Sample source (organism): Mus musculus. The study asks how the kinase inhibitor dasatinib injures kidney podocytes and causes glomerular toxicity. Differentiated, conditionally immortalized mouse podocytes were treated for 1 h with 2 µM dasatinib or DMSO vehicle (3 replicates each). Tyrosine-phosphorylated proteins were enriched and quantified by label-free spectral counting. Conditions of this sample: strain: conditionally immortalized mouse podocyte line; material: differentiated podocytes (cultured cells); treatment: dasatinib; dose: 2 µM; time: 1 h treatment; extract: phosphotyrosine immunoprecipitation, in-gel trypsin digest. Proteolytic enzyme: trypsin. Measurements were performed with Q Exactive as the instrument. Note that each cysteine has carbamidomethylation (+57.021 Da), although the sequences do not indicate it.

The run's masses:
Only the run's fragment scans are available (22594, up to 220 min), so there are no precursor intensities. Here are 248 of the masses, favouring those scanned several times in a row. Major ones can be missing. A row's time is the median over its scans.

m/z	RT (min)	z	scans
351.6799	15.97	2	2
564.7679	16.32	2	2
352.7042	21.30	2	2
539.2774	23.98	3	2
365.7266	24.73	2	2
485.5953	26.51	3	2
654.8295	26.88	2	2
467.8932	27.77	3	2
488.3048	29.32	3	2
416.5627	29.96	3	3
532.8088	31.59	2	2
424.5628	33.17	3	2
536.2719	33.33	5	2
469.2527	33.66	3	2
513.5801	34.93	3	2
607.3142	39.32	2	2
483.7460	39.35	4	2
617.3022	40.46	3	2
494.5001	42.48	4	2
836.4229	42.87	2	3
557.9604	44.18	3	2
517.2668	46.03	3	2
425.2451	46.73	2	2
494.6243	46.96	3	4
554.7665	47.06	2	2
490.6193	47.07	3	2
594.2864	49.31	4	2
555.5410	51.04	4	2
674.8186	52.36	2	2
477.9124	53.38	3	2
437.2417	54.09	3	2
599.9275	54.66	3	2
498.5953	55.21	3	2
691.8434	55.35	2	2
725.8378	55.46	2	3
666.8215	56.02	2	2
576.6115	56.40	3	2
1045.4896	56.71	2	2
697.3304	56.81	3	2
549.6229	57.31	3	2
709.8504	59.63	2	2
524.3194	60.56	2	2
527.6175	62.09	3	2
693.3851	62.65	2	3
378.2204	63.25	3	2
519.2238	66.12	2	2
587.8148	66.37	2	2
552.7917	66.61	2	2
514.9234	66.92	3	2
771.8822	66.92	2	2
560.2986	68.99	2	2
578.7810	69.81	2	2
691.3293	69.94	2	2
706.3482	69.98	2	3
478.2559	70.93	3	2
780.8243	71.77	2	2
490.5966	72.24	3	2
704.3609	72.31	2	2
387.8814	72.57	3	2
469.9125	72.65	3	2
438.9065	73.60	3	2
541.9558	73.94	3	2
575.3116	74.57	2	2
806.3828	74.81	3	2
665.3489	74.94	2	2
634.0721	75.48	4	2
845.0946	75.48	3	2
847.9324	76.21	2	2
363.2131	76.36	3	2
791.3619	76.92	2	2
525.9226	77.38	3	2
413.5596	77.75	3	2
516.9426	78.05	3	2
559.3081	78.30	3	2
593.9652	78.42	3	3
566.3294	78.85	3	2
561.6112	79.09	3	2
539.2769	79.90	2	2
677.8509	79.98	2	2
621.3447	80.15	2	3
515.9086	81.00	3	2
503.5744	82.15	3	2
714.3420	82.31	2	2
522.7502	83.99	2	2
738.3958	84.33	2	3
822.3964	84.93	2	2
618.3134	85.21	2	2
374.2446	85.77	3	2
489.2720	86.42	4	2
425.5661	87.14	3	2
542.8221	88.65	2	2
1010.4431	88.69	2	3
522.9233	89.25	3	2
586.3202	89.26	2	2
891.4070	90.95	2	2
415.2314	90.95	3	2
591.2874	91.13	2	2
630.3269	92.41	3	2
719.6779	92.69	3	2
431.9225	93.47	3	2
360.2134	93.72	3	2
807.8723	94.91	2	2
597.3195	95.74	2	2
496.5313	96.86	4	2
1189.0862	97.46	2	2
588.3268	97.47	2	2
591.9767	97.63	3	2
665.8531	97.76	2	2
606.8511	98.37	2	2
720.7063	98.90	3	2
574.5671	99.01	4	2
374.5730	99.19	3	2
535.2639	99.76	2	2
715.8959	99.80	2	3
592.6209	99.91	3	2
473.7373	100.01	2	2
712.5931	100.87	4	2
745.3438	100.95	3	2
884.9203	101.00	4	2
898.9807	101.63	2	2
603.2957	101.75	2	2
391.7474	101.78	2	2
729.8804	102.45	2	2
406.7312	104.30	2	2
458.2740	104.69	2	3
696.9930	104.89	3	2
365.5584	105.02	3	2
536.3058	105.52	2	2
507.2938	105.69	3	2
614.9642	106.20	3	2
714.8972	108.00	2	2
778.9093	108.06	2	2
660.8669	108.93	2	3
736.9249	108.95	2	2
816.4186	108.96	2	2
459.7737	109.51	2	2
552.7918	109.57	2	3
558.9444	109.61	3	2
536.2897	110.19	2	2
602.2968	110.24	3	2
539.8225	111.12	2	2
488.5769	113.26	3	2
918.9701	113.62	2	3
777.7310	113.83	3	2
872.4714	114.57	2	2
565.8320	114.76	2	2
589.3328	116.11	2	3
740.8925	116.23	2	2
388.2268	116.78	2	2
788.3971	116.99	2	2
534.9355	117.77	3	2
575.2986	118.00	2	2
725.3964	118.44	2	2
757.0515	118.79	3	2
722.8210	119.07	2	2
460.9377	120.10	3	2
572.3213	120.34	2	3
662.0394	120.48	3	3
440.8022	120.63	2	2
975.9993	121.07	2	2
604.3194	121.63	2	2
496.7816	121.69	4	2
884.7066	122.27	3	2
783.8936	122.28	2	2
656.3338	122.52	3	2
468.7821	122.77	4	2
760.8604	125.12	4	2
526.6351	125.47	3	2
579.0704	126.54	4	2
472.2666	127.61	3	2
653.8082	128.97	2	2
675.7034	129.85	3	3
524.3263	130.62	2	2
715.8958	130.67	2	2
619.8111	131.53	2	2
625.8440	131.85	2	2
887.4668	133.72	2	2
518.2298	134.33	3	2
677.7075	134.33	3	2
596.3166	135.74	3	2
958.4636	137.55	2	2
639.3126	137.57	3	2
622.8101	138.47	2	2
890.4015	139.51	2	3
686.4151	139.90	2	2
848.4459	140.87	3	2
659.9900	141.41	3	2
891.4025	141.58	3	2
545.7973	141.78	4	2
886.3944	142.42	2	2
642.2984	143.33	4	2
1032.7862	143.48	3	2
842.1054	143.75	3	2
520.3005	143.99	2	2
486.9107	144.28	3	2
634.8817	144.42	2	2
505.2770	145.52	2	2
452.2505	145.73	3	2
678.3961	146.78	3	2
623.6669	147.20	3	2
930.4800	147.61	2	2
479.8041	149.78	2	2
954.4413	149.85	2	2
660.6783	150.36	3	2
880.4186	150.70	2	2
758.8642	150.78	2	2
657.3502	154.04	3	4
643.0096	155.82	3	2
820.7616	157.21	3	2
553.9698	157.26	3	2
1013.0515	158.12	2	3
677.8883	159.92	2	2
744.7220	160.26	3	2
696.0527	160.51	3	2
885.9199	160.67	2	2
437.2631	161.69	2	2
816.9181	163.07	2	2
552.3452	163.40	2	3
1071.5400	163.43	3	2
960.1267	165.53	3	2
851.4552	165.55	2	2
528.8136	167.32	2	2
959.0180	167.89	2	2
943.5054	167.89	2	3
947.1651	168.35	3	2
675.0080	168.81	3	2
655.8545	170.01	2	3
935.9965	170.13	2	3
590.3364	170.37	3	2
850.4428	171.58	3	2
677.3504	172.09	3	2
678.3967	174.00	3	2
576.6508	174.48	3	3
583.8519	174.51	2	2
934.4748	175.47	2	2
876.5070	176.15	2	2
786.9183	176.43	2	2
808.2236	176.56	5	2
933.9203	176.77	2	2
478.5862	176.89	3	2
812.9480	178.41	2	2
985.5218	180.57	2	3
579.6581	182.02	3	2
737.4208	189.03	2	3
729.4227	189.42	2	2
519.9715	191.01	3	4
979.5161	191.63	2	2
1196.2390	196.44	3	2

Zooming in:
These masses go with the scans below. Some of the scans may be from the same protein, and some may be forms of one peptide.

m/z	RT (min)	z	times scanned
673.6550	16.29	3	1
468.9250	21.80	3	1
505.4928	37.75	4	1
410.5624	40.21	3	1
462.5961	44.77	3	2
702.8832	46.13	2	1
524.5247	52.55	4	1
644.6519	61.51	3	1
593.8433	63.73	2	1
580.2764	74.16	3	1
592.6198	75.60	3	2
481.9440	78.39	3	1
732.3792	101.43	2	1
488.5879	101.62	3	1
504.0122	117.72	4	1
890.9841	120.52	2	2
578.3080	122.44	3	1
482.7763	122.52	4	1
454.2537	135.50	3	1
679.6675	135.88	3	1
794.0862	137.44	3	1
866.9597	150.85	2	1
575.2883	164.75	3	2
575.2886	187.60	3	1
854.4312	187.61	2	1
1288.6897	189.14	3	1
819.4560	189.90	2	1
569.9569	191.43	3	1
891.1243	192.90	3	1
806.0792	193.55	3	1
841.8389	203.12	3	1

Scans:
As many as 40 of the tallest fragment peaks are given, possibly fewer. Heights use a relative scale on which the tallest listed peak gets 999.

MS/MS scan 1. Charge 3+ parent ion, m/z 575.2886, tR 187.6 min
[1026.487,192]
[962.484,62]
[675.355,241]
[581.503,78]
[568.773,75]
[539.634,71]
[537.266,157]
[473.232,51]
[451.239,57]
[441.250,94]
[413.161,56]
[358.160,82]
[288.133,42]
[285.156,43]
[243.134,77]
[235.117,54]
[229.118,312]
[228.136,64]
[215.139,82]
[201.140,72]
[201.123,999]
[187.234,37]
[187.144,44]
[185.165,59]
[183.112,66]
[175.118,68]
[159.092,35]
Ranked matches:
- DLELVQGFM(+15.99)PHFFK (very likely, 90%)
Peak identities: 201.123 a(2), 229.118 b(2), 675.355 y(5), 1026.487 y(8), 441.250 y(3), 215.139 int(LE-28), 358.160 b(3), 243.134 int(LE), 228.136 int(VQ), 962.484 y(8)-64, 235.117 int(PH), 285.156 int(VQG)

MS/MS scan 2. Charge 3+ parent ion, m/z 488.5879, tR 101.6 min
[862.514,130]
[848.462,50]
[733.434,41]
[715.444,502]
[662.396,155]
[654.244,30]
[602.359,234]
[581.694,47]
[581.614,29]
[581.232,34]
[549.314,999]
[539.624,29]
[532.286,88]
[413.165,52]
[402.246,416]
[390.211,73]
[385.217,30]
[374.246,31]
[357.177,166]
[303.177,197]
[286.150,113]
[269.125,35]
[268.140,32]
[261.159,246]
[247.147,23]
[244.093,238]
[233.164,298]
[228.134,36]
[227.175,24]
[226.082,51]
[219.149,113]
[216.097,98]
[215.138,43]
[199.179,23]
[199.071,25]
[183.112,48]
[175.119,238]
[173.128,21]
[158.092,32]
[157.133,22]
Ranked matches:
- NEISTADAIFVQR (near certain, 99%)
Peak identities: 549.314 y(4), 402.246 y(3), 175.119 y(1), 244.093 b(2), 303.177 y(2), 357.177 b(3), 662.396 y(5), 286.150 y(2)-17, 216.097 a(2), 532.286 y(4)-17, 226.082 b(2)-18, 848.462 y(7), 733.434 y(6), 228.134 int(VQ), 158.092 y(1)-17, 385.217 y(3)-17
Looks chimeric with: IFLLVQSR (2+, m/z 488.30): 261.159 b(2), 374.246 b(3), 390.211 y(3), 602.359 y(5), 715.444 y(6), 862.514 y(7)

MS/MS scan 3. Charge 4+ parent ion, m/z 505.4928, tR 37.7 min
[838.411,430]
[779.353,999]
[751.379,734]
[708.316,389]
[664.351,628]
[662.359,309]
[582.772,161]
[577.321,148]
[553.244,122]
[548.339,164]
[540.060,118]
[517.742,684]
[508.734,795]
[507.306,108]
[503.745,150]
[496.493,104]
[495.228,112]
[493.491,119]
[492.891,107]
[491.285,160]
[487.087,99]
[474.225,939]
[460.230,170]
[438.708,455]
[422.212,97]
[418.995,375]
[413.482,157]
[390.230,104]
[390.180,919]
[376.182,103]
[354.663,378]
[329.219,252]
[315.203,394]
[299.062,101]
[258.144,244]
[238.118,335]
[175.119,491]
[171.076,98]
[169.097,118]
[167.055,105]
Ranked matches:
- HNRDANAPASFSSSSTLEK (near certain, 99%)
Peak identities: 779.353 b(7), 474.225 b(9)(2+), 390.180 b(7)(2+), 508.734 b(10)-18(2+), 751.379 y(7), 517.742 b(10)(2+), 664.351 y(6), 438.708 b(8)(2+), 838.411 y(8), 708.316 b(6), 354.663 b(6)(2+), 258.144 y(2)-18, 577.321 y(5), 169.097 int(AP)

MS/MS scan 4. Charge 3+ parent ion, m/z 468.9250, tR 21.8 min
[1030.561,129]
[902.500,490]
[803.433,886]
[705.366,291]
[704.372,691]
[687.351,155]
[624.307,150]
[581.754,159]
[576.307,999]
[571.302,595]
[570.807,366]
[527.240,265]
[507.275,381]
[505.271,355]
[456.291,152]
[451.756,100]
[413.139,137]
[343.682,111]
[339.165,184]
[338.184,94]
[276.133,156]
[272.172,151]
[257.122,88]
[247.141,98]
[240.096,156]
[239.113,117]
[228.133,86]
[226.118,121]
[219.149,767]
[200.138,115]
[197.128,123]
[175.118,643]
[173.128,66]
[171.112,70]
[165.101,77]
Ranked matches:
- VFQQVVQASKDR (near certain, 99%)
Peak identities: 576.307 y(5), 803.433 y(7), 219.149 a(2), 704.372 y(6), 175.118 y(1), 571.302 y(10)-17(2+), 902.500 y(8), 507.275 y(9)-17(2+), 570.807 y(10)-18(2+), 505.271 y(4), 276.133 int(FQ), 1030.561 y(9), 200.138 int(QV-28), 343.682 y(6)-18(2+), 451.756 y(8)(2+), 247.141 b(2), 257.122 int(QQ), 228.133 int(QV)

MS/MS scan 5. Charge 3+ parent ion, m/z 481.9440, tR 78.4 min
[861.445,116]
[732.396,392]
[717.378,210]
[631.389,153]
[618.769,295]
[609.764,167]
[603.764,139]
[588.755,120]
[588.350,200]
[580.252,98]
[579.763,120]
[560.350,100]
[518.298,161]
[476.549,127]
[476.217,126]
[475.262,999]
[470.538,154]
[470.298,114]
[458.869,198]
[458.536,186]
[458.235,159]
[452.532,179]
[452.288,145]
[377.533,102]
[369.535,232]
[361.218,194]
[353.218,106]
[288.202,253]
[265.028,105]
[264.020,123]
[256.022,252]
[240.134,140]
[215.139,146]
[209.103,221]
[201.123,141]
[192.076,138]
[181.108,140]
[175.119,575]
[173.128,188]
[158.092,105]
Ranked matches:
- EKVLIEGSINSVR (near certain, 98%)
Peak identities: 475.262 y(4), 175.119 y(1), 732.396 y(7), 588.350 y(5), 361.218 y(3), 173.128 int(SI-28), 458.235 y(4)-17, 452.288 b(4)-18, 201.123 int(SI), 240.134 b(2)-18, 861.445 y(8), 470.298 b(4), 158.092 y(1)-17

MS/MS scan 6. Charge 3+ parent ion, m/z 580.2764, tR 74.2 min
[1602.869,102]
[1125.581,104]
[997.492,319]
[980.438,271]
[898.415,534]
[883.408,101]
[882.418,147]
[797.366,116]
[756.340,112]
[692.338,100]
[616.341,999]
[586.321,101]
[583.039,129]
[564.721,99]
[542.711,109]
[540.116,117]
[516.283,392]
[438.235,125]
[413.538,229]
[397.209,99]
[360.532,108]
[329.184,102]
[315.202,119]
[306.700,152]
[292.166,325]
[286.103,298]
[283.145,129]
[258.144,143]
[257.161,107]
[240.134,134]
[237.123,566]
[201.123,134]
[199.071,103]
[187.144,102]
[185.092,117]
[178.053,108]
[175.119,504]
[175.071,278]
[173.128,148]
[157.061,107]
Ranked matches:
- SSEFYKVTTEEYQK (very likely, 90%)
Peak identities: 898.415 y(7), 997.492 y(8), 286.103 b(3)-18, 175.071 b(2), 258.144 y(2)-17, 438.235 y(3), 797.366 y(6), 157.061 b(2)-18, 257.161 y(2)-18, 1125.581 y(9)

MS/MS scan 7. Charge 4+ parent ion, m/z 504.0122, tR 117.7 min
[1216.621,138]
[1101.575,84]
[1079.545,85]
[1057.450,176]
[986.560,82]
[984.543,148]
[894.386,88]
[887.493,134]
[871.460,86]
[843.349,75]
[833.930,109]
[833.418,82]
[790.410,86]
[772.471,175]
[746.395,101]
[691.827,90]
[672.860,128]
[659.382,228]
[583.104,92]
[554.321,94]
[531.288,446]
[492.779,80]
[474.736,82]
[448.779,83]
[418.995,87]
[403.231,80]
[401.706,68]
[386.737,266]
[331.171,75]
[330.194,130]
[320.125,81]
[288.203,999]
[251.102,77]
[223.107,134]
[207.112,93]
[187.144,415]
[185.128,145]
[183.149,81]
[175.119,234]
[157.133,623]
Ranked matches:
- AIYSSFKDDVDLKQDLR (near certain, 99%)
Peak identities: 288.203 y(2), 157.133 a(2), 531.288 y(4), 386.737 y(6)(2+), 175.119 y(1), 659.382 y(5), 772.471 y(6), 185.128 b(2), 1216.621 y(10), 887.493 y(7), 223.107 int(YS-28), 330.194 y(5)(2+), 672.860 y(11)(2+), 746.395 y(12)(2+), 1101.575 y(9), 986.560 y(8), 833.418 y(14)(2+), 403.231 y(3), 251.102 int(YS)

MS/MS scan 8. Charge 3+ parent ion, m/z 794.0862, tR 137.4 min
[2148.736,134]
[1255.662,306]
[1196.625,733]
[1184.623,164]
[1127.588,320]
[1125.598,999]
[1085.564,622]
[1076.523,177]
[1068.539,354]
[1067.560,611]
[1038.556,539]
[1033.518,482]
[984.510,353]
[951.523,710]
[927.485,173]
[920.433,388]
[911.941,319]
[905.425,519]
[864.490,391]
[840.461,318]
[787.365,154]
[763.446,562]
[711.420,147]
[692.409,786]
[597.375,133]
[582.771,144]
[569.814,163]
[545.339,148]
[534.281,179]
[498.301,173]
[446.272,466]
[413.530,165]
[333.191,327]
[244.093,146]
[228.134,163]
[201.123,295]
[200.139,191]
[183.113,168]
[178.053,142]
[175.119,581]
Ranked matches:
- VRIEVNESGTVASSSTAFVISAR (near certain, 99%)
Peak identities: 1125.598 y(11), 692.409 y(6), 1196.625 y(12), 951.523 y(9), 1085.564 b(10), 1067.560 b(10)-18, 175.119 y(1), 763.446 y(7), 1038.556 y(10), 446.272 y(4), 864.490 y(8), 1068.539 b(10)-17, 984.510 b(9), 333.191 y(3), 840.461 b(7), 1255.662 b(12), 201.123 int(TV), 534.281 b(10)-18(2+), 927.485 b(8), 498.301 b(4), 183.113 int(TV-18), 1184.623 b(11), 545.339 y(5), 711.420 b(6), 244.093 int(NE), 597.375 b(5)

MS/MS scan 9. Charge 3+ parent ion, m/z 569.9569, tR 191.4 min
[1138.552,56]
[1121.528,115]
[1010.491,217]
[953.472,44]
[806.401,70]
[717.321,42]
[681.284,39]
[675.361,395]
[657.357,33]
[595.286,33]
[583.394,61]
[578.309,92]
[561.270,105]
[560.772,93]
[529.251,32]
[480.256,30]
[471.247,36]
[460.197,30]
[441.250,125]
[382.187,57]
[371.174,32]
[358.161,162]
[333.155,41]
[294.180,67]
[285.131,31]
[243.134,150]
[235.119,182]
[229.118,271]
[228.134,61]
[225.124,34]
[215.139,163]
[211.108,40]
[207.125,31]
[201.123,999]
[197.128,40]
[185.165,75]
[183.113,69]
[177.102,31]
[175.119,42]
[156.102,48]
Relative to scan 1, the neutral mass is about 16.00 Da lighter. Recurring here: that scan's b(2), b(3), y(3) and y(5). Shifted by that mass: scan 1's y(8) to 1010.491.
Ranked matches:
- DLELVQGFMPHFFK (near certain, 99%)
Peak identities: 201.123 a(2), 675.361 y(5), 229.118 b(2), 1010.491 y(8), 235.119 int(PH), 215.139 int(LE-28), 358.161 b(3), 243.134 int(LE), 441.250 y(3), 1121.528 y(9)-17, 561.270 y(9)-17(2+), 578.309 y(4), 806.401 y(6), 294.180 y(2), 228.134 int(VQ), 382.187 int(PHF), 1138.552 y(9), 953.472 y(7), 333.155 int(QGF), 211.108 b(2)-18, 471.247 b(4), 225.124 int(LE-18), 207.125 int(PH-28)

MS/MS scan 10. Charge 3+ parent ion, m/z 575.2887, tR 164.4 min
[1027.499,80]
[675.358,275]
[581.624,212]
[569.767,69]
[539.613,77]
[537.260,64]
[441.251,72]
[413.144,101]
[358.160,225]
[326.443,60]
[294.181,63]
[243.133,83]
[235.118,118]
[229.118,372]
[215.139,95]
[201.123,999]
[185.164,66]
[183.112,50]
Same precursor as scan 1, but 23 min earlier. Shared peaks include scan 1's b(2), b(3), y(3) and y(5).
Ranked matches:
- DLELVQGFM(+15.99)PHFFK (very likely, 90%)
Peak identities: 201.123 a(2), 229.118 b(2), 675.358 y(5), 358.160 b(3), 235.118 int(PH), 215.139 int(LE-28), 243.133 int(LE), 441.251 y(3), 294.181 y(2)

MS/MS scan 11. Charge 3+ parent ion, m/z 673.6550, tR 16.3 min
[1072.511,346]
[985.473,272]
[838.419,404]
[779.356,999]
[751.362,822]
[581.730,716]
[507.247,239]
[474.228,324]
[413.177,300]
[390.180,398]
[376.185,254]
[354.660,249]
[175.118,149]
The same neutral mass as scan 3, at another charge, but 21 min earlier. Shared peaks include that scan's b(6)(2+), b(7), b(7)(2+), b(9)(2+) and y(8).
Ranked matches:
- HNRDANAPASFSSSSTLEK (very likely, 90%)
Peak identities: 779.356 b(7), 751.362 a(7), 838.419 y(8), 390.180 b(7)(2+), 1072.511 y(10), 474.228 b(9)(2+), 985.473 y(9), 354.660 b(6)(2+)

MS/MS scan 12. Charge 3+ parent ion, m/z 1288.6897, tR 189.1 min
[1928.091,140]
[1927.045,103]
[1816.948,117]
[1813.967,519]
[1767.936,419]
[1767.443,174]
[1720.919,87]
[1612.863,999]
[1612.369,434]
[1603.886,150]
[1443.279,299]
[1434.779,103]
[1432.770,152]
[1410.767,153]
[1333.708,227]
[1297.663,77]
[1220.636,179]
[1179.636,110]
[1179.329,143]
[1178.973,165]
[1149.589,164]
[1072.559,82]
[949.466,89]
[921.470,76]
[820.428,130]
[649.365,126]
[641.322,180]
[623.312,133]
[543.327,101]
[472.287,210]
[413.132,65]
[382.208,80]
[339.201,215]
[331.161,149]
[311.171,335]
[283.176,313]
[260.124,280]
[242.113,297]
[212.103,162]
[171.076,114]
Ranked matches:
- TSAAPGGVPLQPQDLEFTKLPNGLVIASLENYAPLSR (very likely, 90%)
Peak identities: 1612.863 y(29)(2+) iso1, 1813.967 y(17), 1612.369 y(29)(2+), 1767.936 y(33)(2+) iso1, 311.171 int(PGGV), 1443.279 y(26)(2+), 242.113 b(3)-18, 260.124 b(3), 1333.708 y(12), 339.201 int(PLQ), 472.287 y(4), 641.322 b(8), 1220.636 y(11), 1767.443 y(33)(2+), 1149.589 y(10), 212.103 int(PN), 1432.770 b(15), 1603.886 y(29)-17(2+), 331.161 b(4), 623.312 b(8)-18, 820.428 y(7), 171.076 b(2)-18, 1927.045 y(18), 1434.779 y(26)-17(2+), 543.327 y(5), 949.466 y(8), 382.208 int(LPNG)

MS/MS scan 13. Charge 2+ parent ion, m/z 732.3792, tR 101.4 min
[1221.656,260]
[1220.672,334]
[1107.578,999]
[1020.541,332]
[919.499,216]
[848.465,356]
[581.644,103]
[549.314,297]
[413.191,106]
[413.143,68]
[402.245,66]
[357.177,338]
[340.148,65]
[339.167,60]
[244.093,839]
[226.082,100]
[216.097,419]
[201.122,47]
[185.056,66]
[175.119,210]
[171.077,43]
Same neutral mass as scan 2, at another charge and at about the same time. The peaks in common include that scan's b(2), b(3), y(1), y(3), y(4) and y(7).
Ranked matches:
- NEISTADAIFVQR (near certain, 99%)
Peak identities: 1107.578 y(10), 244.093 b(2), 216.097 a(2), 848.465 y(7), 357.177 b(3), 1220.672 y(11), 1020.541 y(9), 549.314 y(4), 919.499 y(8), 175.119 y(1), 226.082 b(2)-18, 402.245 y(3), 340.148 b(3)-17, 339.167 b(3)-18, 201.122 int(IS)

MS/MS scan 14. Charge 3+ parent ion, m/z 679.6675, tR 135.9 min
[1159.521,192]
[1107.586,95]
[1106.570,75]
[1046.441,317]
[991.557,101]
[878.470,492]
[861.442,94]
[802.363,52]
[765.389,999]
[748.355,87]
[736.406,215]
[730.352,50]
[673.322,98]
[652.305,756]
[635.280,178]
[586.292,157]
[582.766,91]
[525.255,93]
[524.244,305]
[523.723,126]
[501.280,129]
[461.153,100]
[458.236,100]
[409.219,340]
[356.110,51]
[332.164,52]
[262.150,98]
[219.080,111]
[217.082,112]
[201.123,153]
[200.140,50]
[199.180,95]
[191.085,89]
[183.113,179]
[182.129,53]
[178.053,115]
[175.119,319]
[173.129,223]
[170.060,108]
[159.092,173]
Ranked matches:
- GGSKQQSEEDLLLQDFSR (near certain, 99%)
Peak identities: 765.389 y(6), 652.305 y(5), 878.470 y(7), 409.219 y(3), 175.119 y(1), 1046.441 b(10), 524.244 y(4), 1159.521 b(11), 635.280 y(5)-17, 586.292 b(6), 523.723 b(10)(2+), 217.082 int(SE), 991.557 y(8), 461.153 int(SEED), 458.236 b(5), 262.150 y(2), 673.322 b(7), 861.442 y(7)-17, 748.355 y(6)-17, 1106.570 y(9), 802.363 b(8)

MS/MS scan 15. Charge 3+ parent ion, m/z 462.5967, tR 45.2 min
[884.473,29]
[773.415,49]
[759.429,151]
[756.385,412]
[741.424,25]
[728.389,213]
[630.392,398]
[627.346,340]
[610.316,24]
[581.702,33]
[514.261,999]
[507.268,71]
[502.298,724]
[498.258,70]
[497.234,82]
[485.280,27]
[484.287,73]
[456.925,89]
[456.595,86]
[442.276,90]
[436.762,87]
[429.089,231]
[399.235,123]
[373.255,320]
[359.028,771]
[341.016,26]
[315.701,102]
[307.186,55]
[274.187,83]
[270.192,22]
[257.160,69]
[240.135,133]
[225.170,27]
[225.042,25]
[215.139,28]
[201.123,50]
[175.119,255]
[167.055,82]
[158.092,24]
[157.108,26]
Ranked matches:
- RIEDLEKEVVR (near certain, 99%)
Peak identities: 514.261 b(4), 502.298 y(4), 756.385 b(6), 630.392 y(5), 627.346 b(5), 373.255 y(3), 175.119 y(1), 728.389 a(6), 759.429 y(6), 399.235 b(3), 315.701 y(5)(2+), 456.925 prec-18(3+) iso1, 436.762 y(7)(2+), 456.595 prec-18(3+), 274.187 y(2), 497.234 b(4)-17, 484.287 y(4)-18, 507.268 b(8)(2+), 498.258 b(8)-18(2+), 257.160 y(2)-17, 307.186 y(5)-17(2+), 157.108 y(1)-18, 741.424 y(6)-18, 610.316 b(5)-17, 158.092 y(1)-17, 270.192 b(2)

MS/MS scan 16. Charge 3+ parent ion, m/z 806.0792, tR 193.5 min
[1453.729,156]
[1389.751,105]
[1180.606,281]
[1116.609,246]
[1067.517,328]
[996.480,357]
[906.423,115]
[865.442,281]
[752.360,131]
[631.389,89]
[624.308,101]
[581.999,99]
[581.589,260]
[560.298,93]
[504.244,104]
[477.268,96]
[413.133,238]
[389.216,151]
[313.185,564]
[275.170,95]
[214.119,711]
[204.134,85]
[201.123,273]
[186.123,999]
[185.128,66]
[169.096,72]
Ranked matches:
- NVVFSPYGVSSVLAMLQM(+15.99)TTAGK (near certain, 99%)
Peak identities: 186.123 a(2), 214.119 b(2), 313.185 b(3), 996.480 y(9), 1067.517 y(10), 1180.606 y(11), 865.442 y(8), 1116.609 y(11)-64, 1453.729 y(14), 752.360 y(7), 504.244 int(PYGVS), 624.308 y(6), 477.268 y(5), 275.170 y(3), 204.134 y(2), 185.128 int(LA)

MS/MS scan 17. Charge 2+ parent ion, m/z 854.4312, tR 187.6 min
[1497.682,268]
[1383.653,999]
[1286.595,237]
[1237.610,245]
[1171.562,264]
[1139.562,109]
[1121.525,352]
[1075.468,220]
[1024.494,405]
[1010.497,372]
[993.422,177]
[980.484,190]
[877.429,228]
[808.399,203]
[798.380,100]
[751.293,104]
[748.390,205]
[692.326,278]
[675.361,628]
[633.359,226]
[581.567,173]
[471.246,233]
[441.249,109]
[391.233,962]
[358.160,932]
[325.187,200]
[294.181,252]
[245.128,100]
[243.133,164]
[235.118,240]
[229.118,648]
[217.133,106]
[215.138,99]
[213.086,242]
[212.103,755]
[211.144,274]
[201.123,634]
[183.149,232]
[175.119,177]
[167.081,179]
Same neutral mass as scan 9, in a different charge state, but 4 min earlier. The peaks in common include scan 9's b(2), b(3), b(4), y(2), y(3), y(5) and y(8).
Ranked matches:
- DLELVQGFMPHFFK (near certain, 99%)
Peak identities: 358.160 b(3), 229.118 b(2), 201.123 a(2), 675.361 y(5), 1010.497 y(8), 1121.525 y(9)-17, 294.181 y(2), 1237.610 y(10), 471.246 b(4), 441.249 y(3)

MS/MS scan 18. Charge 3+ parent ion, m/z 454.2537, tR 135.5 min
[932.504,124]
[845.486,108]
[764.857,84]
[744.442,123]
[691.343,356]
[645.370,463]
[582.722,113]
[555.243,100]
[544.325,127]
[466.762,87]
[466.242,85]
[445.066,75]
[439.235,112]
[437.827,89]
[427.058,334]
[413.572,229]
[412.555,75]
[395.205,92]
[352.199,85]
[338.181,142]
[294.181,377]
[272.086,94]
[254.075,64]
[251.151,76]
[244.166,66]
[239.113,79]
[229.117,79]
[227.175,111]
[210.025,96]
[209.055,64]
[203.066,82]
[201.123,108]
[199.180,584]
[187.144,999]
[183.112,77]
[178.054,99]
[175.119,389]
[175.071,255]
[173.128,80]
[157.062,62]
Ranked matches:
- LLDSSTVTHLFK (near certain, 99%)
Peak identities: 199.180 a(2), 645.370 y(5), 294.181 y(2), 338.181 int(VTH), 544.325 y(4), 744.442 y(6), 227.175 b(2), 845.486 y(7), 466.762 y(8)(2+), 352.199 int(THL)

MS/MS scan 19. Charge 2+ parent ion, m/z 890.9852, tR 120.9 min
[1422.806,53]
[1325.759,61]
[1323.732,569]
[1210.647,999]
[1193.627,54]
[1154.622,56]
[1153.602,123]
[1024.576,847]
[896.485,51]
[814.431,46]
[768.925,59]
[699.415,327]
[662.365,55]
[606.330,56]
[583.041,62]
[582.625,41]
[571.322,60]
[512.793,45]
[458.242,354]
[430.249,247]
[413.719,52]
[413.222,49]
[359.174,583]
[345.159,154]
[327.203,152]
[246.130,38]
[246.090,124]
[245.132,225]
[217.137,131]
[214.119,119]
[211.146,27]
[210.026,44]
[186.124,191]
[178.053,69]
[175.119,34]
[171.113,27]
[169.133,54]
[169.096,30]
Ranked matches:
- IMNVIGEPIDERGPIK (near certain, 99%)
Peak identities: 1210.647 y(11), 1024.576 y(9), 359.174 b(3), 1323.732 y(12), 458.242 b(4), 699.415 y(6), 430.249 a(4), 245.132 b(2), 186.124 int(NV-28), 345.159 int(MNV), 327.203 int(NVI), 217.137 a(2), 246.090 int(MN), 1153.602 y(10), 214.119 int(NV), 571.322 b(5), 768.925 y(14)(2+), 662.365 y(12)(2+), 1193.627 y(11)-17, 1422.806 y(13), 814.431 y(7), 512.793 y(9)(2+), 211.146 int(PI), 171.113 int(IG)

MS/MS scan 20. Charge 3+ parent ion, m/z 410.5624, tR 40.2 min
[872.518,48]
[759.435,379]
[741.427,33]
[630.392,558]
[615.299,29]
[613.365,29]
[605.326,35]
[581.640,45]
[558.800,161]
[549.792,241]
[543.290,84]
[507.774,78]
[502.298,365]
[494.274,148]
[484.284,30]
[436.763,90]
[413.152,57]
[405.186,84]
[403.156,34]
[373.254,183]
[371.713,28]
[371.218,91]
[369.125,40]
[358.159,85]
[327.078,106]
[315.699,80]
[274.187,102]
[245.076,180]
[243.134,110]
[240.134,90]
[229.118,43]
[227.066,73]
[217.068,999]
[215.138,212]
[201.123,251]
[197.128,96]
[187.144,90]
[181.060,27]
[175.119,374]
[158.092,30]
Against scan 15, this peptide measures about 156.10 Da lighter. The peaks in common include that scan's y(1), y(2), y(3), y(4), y(5), y(5)(2+), y(6) and y(7)(2+). Shifted by that mass: that scan's b(3) to 243.134 (b(2) here), b(4) to 358.159 (b(3) here).
Ranked matches:
- IEDLEKEVVR (near certain, 99%)
Peak identities: 630.392 y(5), 759.435 y(6), 175.119 y(1), 502.298 y(4), 201.123 int(DL-28), 549.792 y(9)-18(2+), 215.138 a(2), 373.254 y(3), 245.076 int(ED), 558.800 y(9)(2+), 494.274 y(8)(2+), 243.134 b(2), 274.187 y(2), 371.218 y(6)-18(2+), 436.763 y(7)(2+), 358.159 b(3), 315.699 y(5)(2+), 227.066 int(ED-18), 872.518 y(7), 229.118 int(DL), 741.427 y(6)-18, 484.284 y(4)-18, 158.092 y(1)-17, 613.365 y(5)-17

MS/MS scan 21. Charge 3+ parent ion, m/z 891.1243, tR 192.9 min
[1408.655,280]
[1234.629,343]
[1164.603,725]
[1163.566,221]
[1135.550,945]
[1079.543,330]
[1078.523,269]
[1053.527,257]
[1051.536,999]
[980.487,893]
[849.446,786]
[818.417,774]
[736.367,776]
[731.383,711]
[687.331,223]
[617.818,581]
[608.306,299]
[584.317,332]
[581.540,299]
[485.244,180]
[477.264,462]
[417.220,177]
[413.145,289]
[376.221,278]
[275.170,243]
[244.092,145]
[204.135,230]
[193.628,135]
Relative to scan 16, the neutral mass is about 255.14 Da heavier. The peaks in common include scan 16's y(2), y(3) and y(5).
Ranked matches:
- DRNVVFSPYGVSSVLAMLQMTTAGK (near certain, 99%)
Peak identities: 1051.536 y(10), 1135.550 b(10), 980.487 y(9), 849.446 y(8), 736.367 y(7), 818.417 b(7), 1164.603 y(11), 731.383 b(6), 617.818 b(11)(2+), 477.264 y(5), 1234.629 b(11), 584.317 b(5), 608.306 y(6), 376.221 y(4), 1078.523 b(9), 275.170 y(3), 204.135 y(2), 485.244 b(4)

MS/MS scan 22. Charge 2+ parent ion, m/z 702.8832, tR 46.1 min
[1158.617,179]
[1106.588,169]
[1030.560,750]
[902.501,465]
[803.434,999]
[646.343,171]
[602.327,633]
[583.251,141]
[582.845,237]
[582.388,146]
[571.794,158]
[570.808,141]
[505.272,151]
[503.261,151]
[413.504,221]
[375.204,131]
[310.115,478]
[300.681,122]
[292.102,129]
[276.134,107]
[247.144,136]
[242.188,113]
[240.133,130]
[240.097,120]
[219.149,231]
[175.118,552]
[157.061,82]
The same neutral mass as scan 4, in a different charge state, but 24 min later. The peaks in common include scan 4's b(2), y(1), y(4), y(7), y(8) and y(9).
Ranked matches:
- VFQQVVQASKDR (near certain, 99%)
Peak identities: 803.434 y(7), 1030.560 y(9), 602.327 b(5), 175.118 y(1), 902.501 y(8), 219.149 a(2), 1158.617 y(10), 505.272 y(4), 503.261 b(4), 570.808 y(10)-18(2+), 247.144 b(2), 375.204 b(3), 276.134 int(FQ)

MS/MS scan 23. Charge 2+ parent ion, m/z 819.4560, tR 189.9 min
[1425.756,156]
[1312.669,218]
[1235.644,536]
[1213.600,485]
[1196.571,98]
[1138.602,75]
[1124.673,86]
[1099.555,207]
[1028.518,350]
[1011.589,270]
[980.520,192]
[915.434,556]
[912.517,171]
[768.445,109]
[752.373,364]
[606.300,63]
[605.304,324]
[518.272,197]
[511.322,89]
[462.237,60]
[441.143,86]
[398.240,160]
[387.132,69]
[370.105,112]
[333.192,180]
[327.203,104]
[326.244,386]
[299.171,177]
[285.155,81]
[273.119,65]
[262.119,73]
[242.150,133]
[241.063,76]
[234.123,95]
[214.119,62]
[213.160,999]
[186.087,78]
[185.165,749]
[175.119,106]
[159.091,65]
Ranked matches:
- LVLVNALYFSGQWK (near certain, 99%)
Peak identities: 213.160 b(2), 185.165 a(2), 915.434 y(7), 1213.600 y(10), 326.244 b(3), 752.373 y(6), 1028.518 y(8), 605.304 y(5), 1312.669 y(11), 1099.555 y(9), 518.272 y(4), 333.192 y(2), 299.171 int(NAL), 398.240 int(LVNA), 1425.756 y(12), 327.203 int(LVN), 1196.571 y(10)-17, 285.155 int(VNA), 186.087 int(NA), 273.119 int(SGQ), 159.091 imm W, 214.119 int(VN), 462.237 int(NALY)

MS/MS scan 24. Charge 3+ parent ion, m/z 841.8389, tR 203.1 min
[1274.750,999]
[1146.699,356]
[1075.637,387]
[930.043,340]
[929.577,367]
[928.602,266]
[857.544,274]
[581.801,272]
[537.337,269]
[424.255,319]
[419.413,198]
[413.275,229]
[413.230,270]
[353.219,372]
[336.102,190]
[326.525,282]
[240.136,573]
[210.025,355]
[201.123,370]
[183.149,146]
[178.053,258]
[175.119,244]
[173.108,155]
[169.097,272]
Ranked matches:
- LSIPAALALGSAALGAAFATGLLLGKR (toss-up, 60%)
- other (toss-up, 40%)
Peak identities: 1274.750 y(13), 240.136 int(PAA), 353.219 int(IPAA), 201.123 b(2), 1146.699 y(11), 424.255 int(PAALA), 857.544 y(8), 537.337 int(PAALAL), 928.602 y(9), 175.119 y(1)

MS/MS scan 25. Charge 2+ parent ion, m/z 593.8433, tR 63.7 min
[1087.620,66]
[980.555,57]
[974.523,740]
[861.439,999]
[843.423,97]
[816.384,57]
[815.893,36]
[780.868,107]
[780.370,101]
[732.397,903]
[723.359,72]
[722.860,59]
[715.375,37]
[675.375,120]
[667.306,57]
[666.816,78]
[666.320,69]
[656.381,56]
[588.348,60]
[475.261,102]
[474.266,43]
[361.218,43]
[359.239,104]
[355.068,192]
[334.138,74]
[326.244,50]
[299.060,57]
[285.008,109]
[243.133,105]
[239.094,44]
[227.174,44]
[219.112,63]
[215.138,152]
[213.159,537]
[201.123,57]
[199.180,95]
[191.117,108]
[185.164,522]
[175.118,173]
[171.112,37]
Compared with scan 5, this peptide measures about 257.14 Da lighter. The peaks in common include that scan's y(1), y(3), y(4), y(5), y(7) and y(8). Moved by the same mass: scan 5's b(4) to 213.159 (b(2) here).
Ranked matches:
- VLIEGSINSVR (near certain, 99%)
Peak identities: 861.439 y(8), 732.397 y(7), 974.523 y(9), 213.159 b(2), 185.164 a(2), 175.118 y(1), 215.138 int(IE-28), 675.375 y(6), 243.133 int(IE), 475.261 y(4), 843.423 y(8)-18, 199.180 int(LI-28), 588.348 y(5), 201.123 int(SI), 326.244 b(3), 227.174 int(LI), 361.218 y(3), 715.375 y(7)-17

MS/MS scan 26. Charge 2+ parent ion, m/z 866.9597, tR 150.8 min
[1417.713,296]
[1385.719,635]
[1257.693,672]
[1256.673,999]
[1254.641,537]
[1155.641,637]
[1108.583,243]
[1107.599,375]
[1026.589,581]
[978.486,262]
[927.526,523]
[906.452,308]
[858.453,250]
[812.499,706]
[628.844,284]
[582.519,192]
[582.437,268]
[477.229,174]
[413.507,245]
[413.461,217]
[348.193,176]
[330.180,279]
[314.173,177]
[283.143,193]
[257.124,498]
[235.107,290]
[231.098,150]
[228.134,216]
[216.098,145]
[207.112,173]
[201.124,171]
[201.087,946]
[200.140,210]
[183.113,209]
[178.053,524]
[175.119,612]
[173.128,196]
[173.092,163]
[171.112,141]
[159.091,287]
Ranked matches:
- FSLETEVDLRGPLEK (near certain, 99%)
Peak identities: 1256.673 y(11), 812.499 y(7), 1155.641 y(10), 1385.719 y(12), 1026.589 y(9), 927.526 y(8), 235.107 b(2), 628.844 y(11)(2+), 330.180 b(3)-18, 858.453 prec-17(2+), 183.113 int(SL-18), 173.128 int(SL-28), 348.193 b(3), 477.229 b(4), 207.112 a(2), 201.124 int(SL), 231.098 int(ET)

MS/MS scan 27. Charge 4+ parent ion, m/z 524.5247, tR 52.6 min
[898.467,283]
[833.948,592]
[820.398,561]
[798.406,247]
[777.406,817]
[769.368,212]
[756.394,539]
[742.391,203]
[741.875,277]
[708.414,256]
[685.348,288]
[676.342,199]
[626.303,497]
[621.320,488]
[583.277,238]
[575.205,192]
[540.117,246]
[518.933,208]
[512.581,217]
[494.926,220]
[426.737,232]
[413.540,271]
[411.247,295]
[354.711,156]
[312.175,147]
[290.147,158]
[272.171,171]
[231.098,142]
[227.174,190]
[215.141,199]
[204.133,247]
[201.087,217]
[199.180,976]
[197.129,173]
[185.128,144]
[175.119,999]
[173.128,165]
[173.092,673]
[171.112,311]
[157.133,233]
Ranked matches:
- VAEELALEQAKKESEHQR (very likely, 90%)
Peak identities: 175.119 y(1), 777.406 y(13)(2+), 833.948 y(14)(2+), 171.112 b(2), 685.348 y(11)(2+), 898.467 y(15)(2+), 494.926 y(12)(3+), 676.342 y(11)-18(2+)

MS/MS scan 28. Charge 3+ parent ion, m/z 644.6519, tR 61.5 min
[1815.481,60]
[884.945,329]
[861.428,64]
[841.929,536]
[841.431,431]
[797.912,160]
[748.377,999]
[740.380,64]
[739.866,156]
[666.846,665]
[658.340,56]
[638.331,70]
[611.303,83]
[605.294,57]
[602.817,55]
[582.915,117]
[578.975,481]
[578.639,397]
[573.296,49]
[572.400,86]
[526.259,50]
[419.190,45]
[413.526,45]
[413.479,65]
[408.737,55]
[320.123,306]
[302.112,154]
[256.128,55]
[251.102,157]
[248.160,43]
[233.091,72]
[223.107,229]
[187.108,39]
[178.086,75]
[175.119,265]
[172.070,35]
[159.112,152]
Ranked matches:
- YSSVYGASVSDEDLKRR (near certain, 99%)
Peak identities: 748.377 y(13)(2+), 666.846 y(12)(2+), 841.929 y(15)(2+) iso1, 841.431 y(15)(2+), 884.945 y(16)(2+), 320.123 b(3)-18, 175.119 y(1), 223.107 a(2), 797.912 y(14)(2+), 251.102 b(2), 739.866 y(13)-17(2+), 159.112 int(SV-28), 572.400 y(4), 233.091 b(2)-18, 638.331 y(11)(2+), 408.737 y(6)(2+), 602.817 y(10)(2+), 419.190 b(4)-18, 187.108 int(SV)

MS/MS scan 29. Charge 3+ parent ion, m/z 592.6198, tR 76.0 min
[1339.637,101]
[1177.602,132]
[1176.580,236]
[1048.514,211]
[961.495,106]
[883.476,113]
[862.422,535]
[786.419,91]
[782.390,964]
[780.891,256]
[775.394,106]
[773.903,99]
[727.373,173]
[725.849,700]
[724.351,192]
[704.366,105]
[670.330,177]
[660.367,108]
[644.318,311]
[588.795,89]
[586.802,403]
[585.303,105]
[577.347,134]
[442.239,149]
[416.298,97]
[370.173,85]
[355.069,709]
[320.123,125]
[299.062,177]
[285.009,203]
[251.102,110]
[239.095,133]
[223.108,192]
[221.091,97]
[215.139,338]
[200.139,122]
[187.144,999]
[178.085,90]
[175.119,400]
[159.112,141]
Relative to scan 28, this peptide measures about 156.10 Da lighter. Recurring here: scan 28's b(2) and y(1). Shifted by that mass, divided by the ion's charge: that scan's y(4) to 416.298 (y(3) here), y(12)(2+) to 588.795 (y(11)(2+) here), y(13)(2+) to 670.330 (y(12)(2+) here).
Ranked matches:
- YSSVYGASVSDEDLKR (near certain, 99%)
Peak identities: 862.422 y(7), 175.119 y(1), 1176.580 y(11), 1048.514 y(9), 223.108 a(2), 670.330 y(12)(2+), 320.123 b(3)-18, 200.139 y(3)-17(2+), 251.102 b(2), 660.367 y(5), 961.495 y(8), 775.394 y(6), 1339.637 y(12), 416.298 y(3), 588.795 y(11)(2+)

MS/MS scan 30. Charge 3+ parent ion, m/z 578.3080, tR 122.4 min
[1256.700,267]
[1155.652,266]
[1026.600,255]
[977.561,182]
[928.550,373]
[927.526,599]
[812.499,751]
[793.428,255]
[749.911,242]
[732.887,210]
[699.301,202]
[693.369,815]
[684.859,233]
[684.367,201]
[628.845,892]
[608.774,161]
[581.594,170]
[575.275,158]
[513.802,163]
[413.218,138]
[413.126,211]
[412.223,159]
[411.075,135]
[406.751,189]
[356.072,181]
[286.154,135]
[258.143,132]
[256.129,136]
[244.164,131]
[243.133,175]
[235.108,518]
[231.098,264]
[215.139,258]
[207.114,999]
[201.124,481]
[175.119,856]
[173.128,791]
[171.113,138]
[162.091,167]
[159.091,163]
The same neutral mass as scan 26, at another charge, but 28 min earlier. Recurring here: that scan's b(2), y(7), y(8), y(9), y(10), y(11) and y(11)(2+).
Ranked matches:
- FSLETEVDLRGPLEK (near certain, 99%)
Peak identities: 207.114 a(2), 628.845 y(11)(2+), 693.369 y(12)(2+), 173.128 int(SL-28), 812.499 y(7), 927.526 y(8), 235.108 b(2), 201.124 int(SL), 1256.700 y(11), 1155.652 y(10), 231.098 int(ET), 215.139 int(LE-28), 793.428 y(14)(2+), 1026.600 y(9), 749.911 y(13)(2+), 684.859 y(12)-17(2+), 684.367 y(12)-18(2+), 406.751 y(7)(2+), 243.133 int(LE), 513.802 y(9)(2+), 258.143 y(2)-18

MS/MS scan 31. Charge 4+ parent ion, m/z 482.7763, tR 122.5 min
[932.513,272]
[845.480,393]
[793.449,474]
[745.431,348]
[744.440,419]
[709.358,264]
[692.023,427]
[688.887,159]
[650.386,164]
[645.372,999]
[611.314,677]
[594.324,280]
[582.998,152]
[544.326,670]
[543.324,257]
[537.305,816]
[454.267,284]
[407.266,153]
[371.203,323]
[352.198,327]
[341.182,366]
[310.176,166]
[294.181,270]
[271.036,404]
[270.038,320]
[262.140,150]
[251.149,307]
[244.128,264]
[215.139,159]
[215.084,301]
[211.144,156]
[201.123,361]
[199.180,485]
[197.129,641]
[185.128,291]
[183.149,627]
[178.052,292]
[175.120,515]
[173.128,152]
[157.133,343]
Against scan 18, the neutral mass is about 567.34 Da heavier. Shared peaks include scan 18's y(2), y(4), y(5), y(6) and y(7).
Ranked matches:
- KVPDKLLDSSTVTHLFK (very likely, 90%)
Peak identities: 645.372 y(5), 544.326 y(4), 744.440 y(6), 845.480 y(7), 341.182 int(PDK), 352.198 int(THL), 454.267 int(PDKL), 932.513 y(8), 294.181 y(2), 211.144 b(2)-17, 407.266 y(3)

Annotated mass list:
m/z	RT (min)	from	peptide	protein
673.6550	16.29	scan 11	HNRDANAPASFSSSSTLEK	Pawr
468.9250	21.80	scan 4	VFQQVVQASKDR	Serpine1
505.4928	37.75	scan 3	HNRDANAPASFSSSSTLEK	Pawr
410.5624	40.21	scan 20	IEDLEKEVVR	Pawr
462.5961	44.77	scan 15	RIEDLEKEVVR	Pawr
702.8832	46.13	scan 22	VFQQVVQASKDR	Serpine1
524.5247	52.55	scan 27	VAEELALEQAKKESEHQR	Chchd3
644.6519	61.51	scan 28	YSSVYGASVSDEDLKRR	Chchd3
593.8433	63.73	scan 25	VLIEGSINSVR	Arpc4
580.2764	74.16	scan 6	SSEFYKVTTEEYQK	Chchd3
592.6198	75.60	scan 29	YSSVYGASVSDEDLKR	Chchd3
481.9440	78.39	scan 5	EKVLIEGSINSVR	Arpc4
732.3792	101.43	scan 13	NEISTADAIFVQR	Serpine1
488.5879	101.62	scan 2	NEISTADAIFVQR	Serpine1
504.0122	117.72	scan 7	AIYSSFKDDVDLKQDLR	Kirrel1
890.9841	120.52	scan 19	IMNVIGEPIDERGPIK	Atp5f1b
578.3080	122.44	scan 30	FSLETEVDLRGPLEK	Serpine1
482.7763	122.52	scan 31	KVPDKLLDSSTVTHLFK	Psma6
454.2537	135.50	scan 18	LLDSSTVTHLFK	Psma6
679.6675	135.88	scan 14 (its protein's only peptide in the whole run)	GGSKQQSEEDLLLQDFSR	Ssr3 (rests on one peptide)
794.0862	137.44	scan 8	VRIEVNESGTVASSSTAFVISAR	Serpine1
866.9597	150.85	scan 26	FSLETEVDLRGPLEK	Serpine1
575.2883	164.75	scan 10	DLELVQGFM(+15.99)PHFFK	Serpine1
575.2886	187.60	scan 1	DLELVQGFM(+15.99)PHFFK	Serpine1
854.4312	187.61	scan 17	DLELVQGFMPHFFK	Serpine1
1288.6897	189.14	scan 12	TSAAPGGVPLQPQDLEFTKLPNGLVIASLENYAPLSR	Uqcrc2
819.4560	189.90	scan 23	LVLVNALYFSGQWK	Serpine1
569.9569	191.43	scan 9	DLELVQGFMPHFFK	Serpine1
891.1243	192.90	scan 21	DRNVVFSPYGVSSVLAMLQMTTAGK	Serpine1
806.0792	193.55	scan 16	NVVFSPYGVSSVLAMLQM(+15.99)TTAGK	Serpine1
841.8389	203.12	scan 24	LSIPAALALGSAALGAAFATGLLLGKR (uncertain)	Comtd1, if the peptide is right

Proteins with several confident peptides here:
- Scans 1, 2, 4, 8, 9, 10, 13, 16, 17, 21, 22, 23, 26 and 30: 8 peptides of Plasminogen activator inhibitor 1 (Serpine1, P22777). These scans cover residues 42-76, 112-138, 186-199, 301-315 and 347-369 of its 402 residues.
- Scans 3, 11, 15 and 20: 3 peptides of PRKC apoptosis WT1 regulator protein (Pawr, Q925B0). These scans cover residues 245-274 of its 333 residues.
- Scans 5 and 25: 2 peptides of Actin-related protein 2/3 complex subunit 4 (Arpc4, P59999). These scans cover residues 59-71 of its 168 residues.
- Scans 6, 27, 28 and 29: 4 peptides of MICOS complex subunit Mic19 (Chchd3, Q9CRB9). These scans cover residues 49-83 and 152-165 of its 227 residues.
- Scans 18 and 31: 2 peptides of Proteasome subunit alpha type-6 (Psma6, Q9QUM9). These scans cover residues 55-71 of its 246 residues.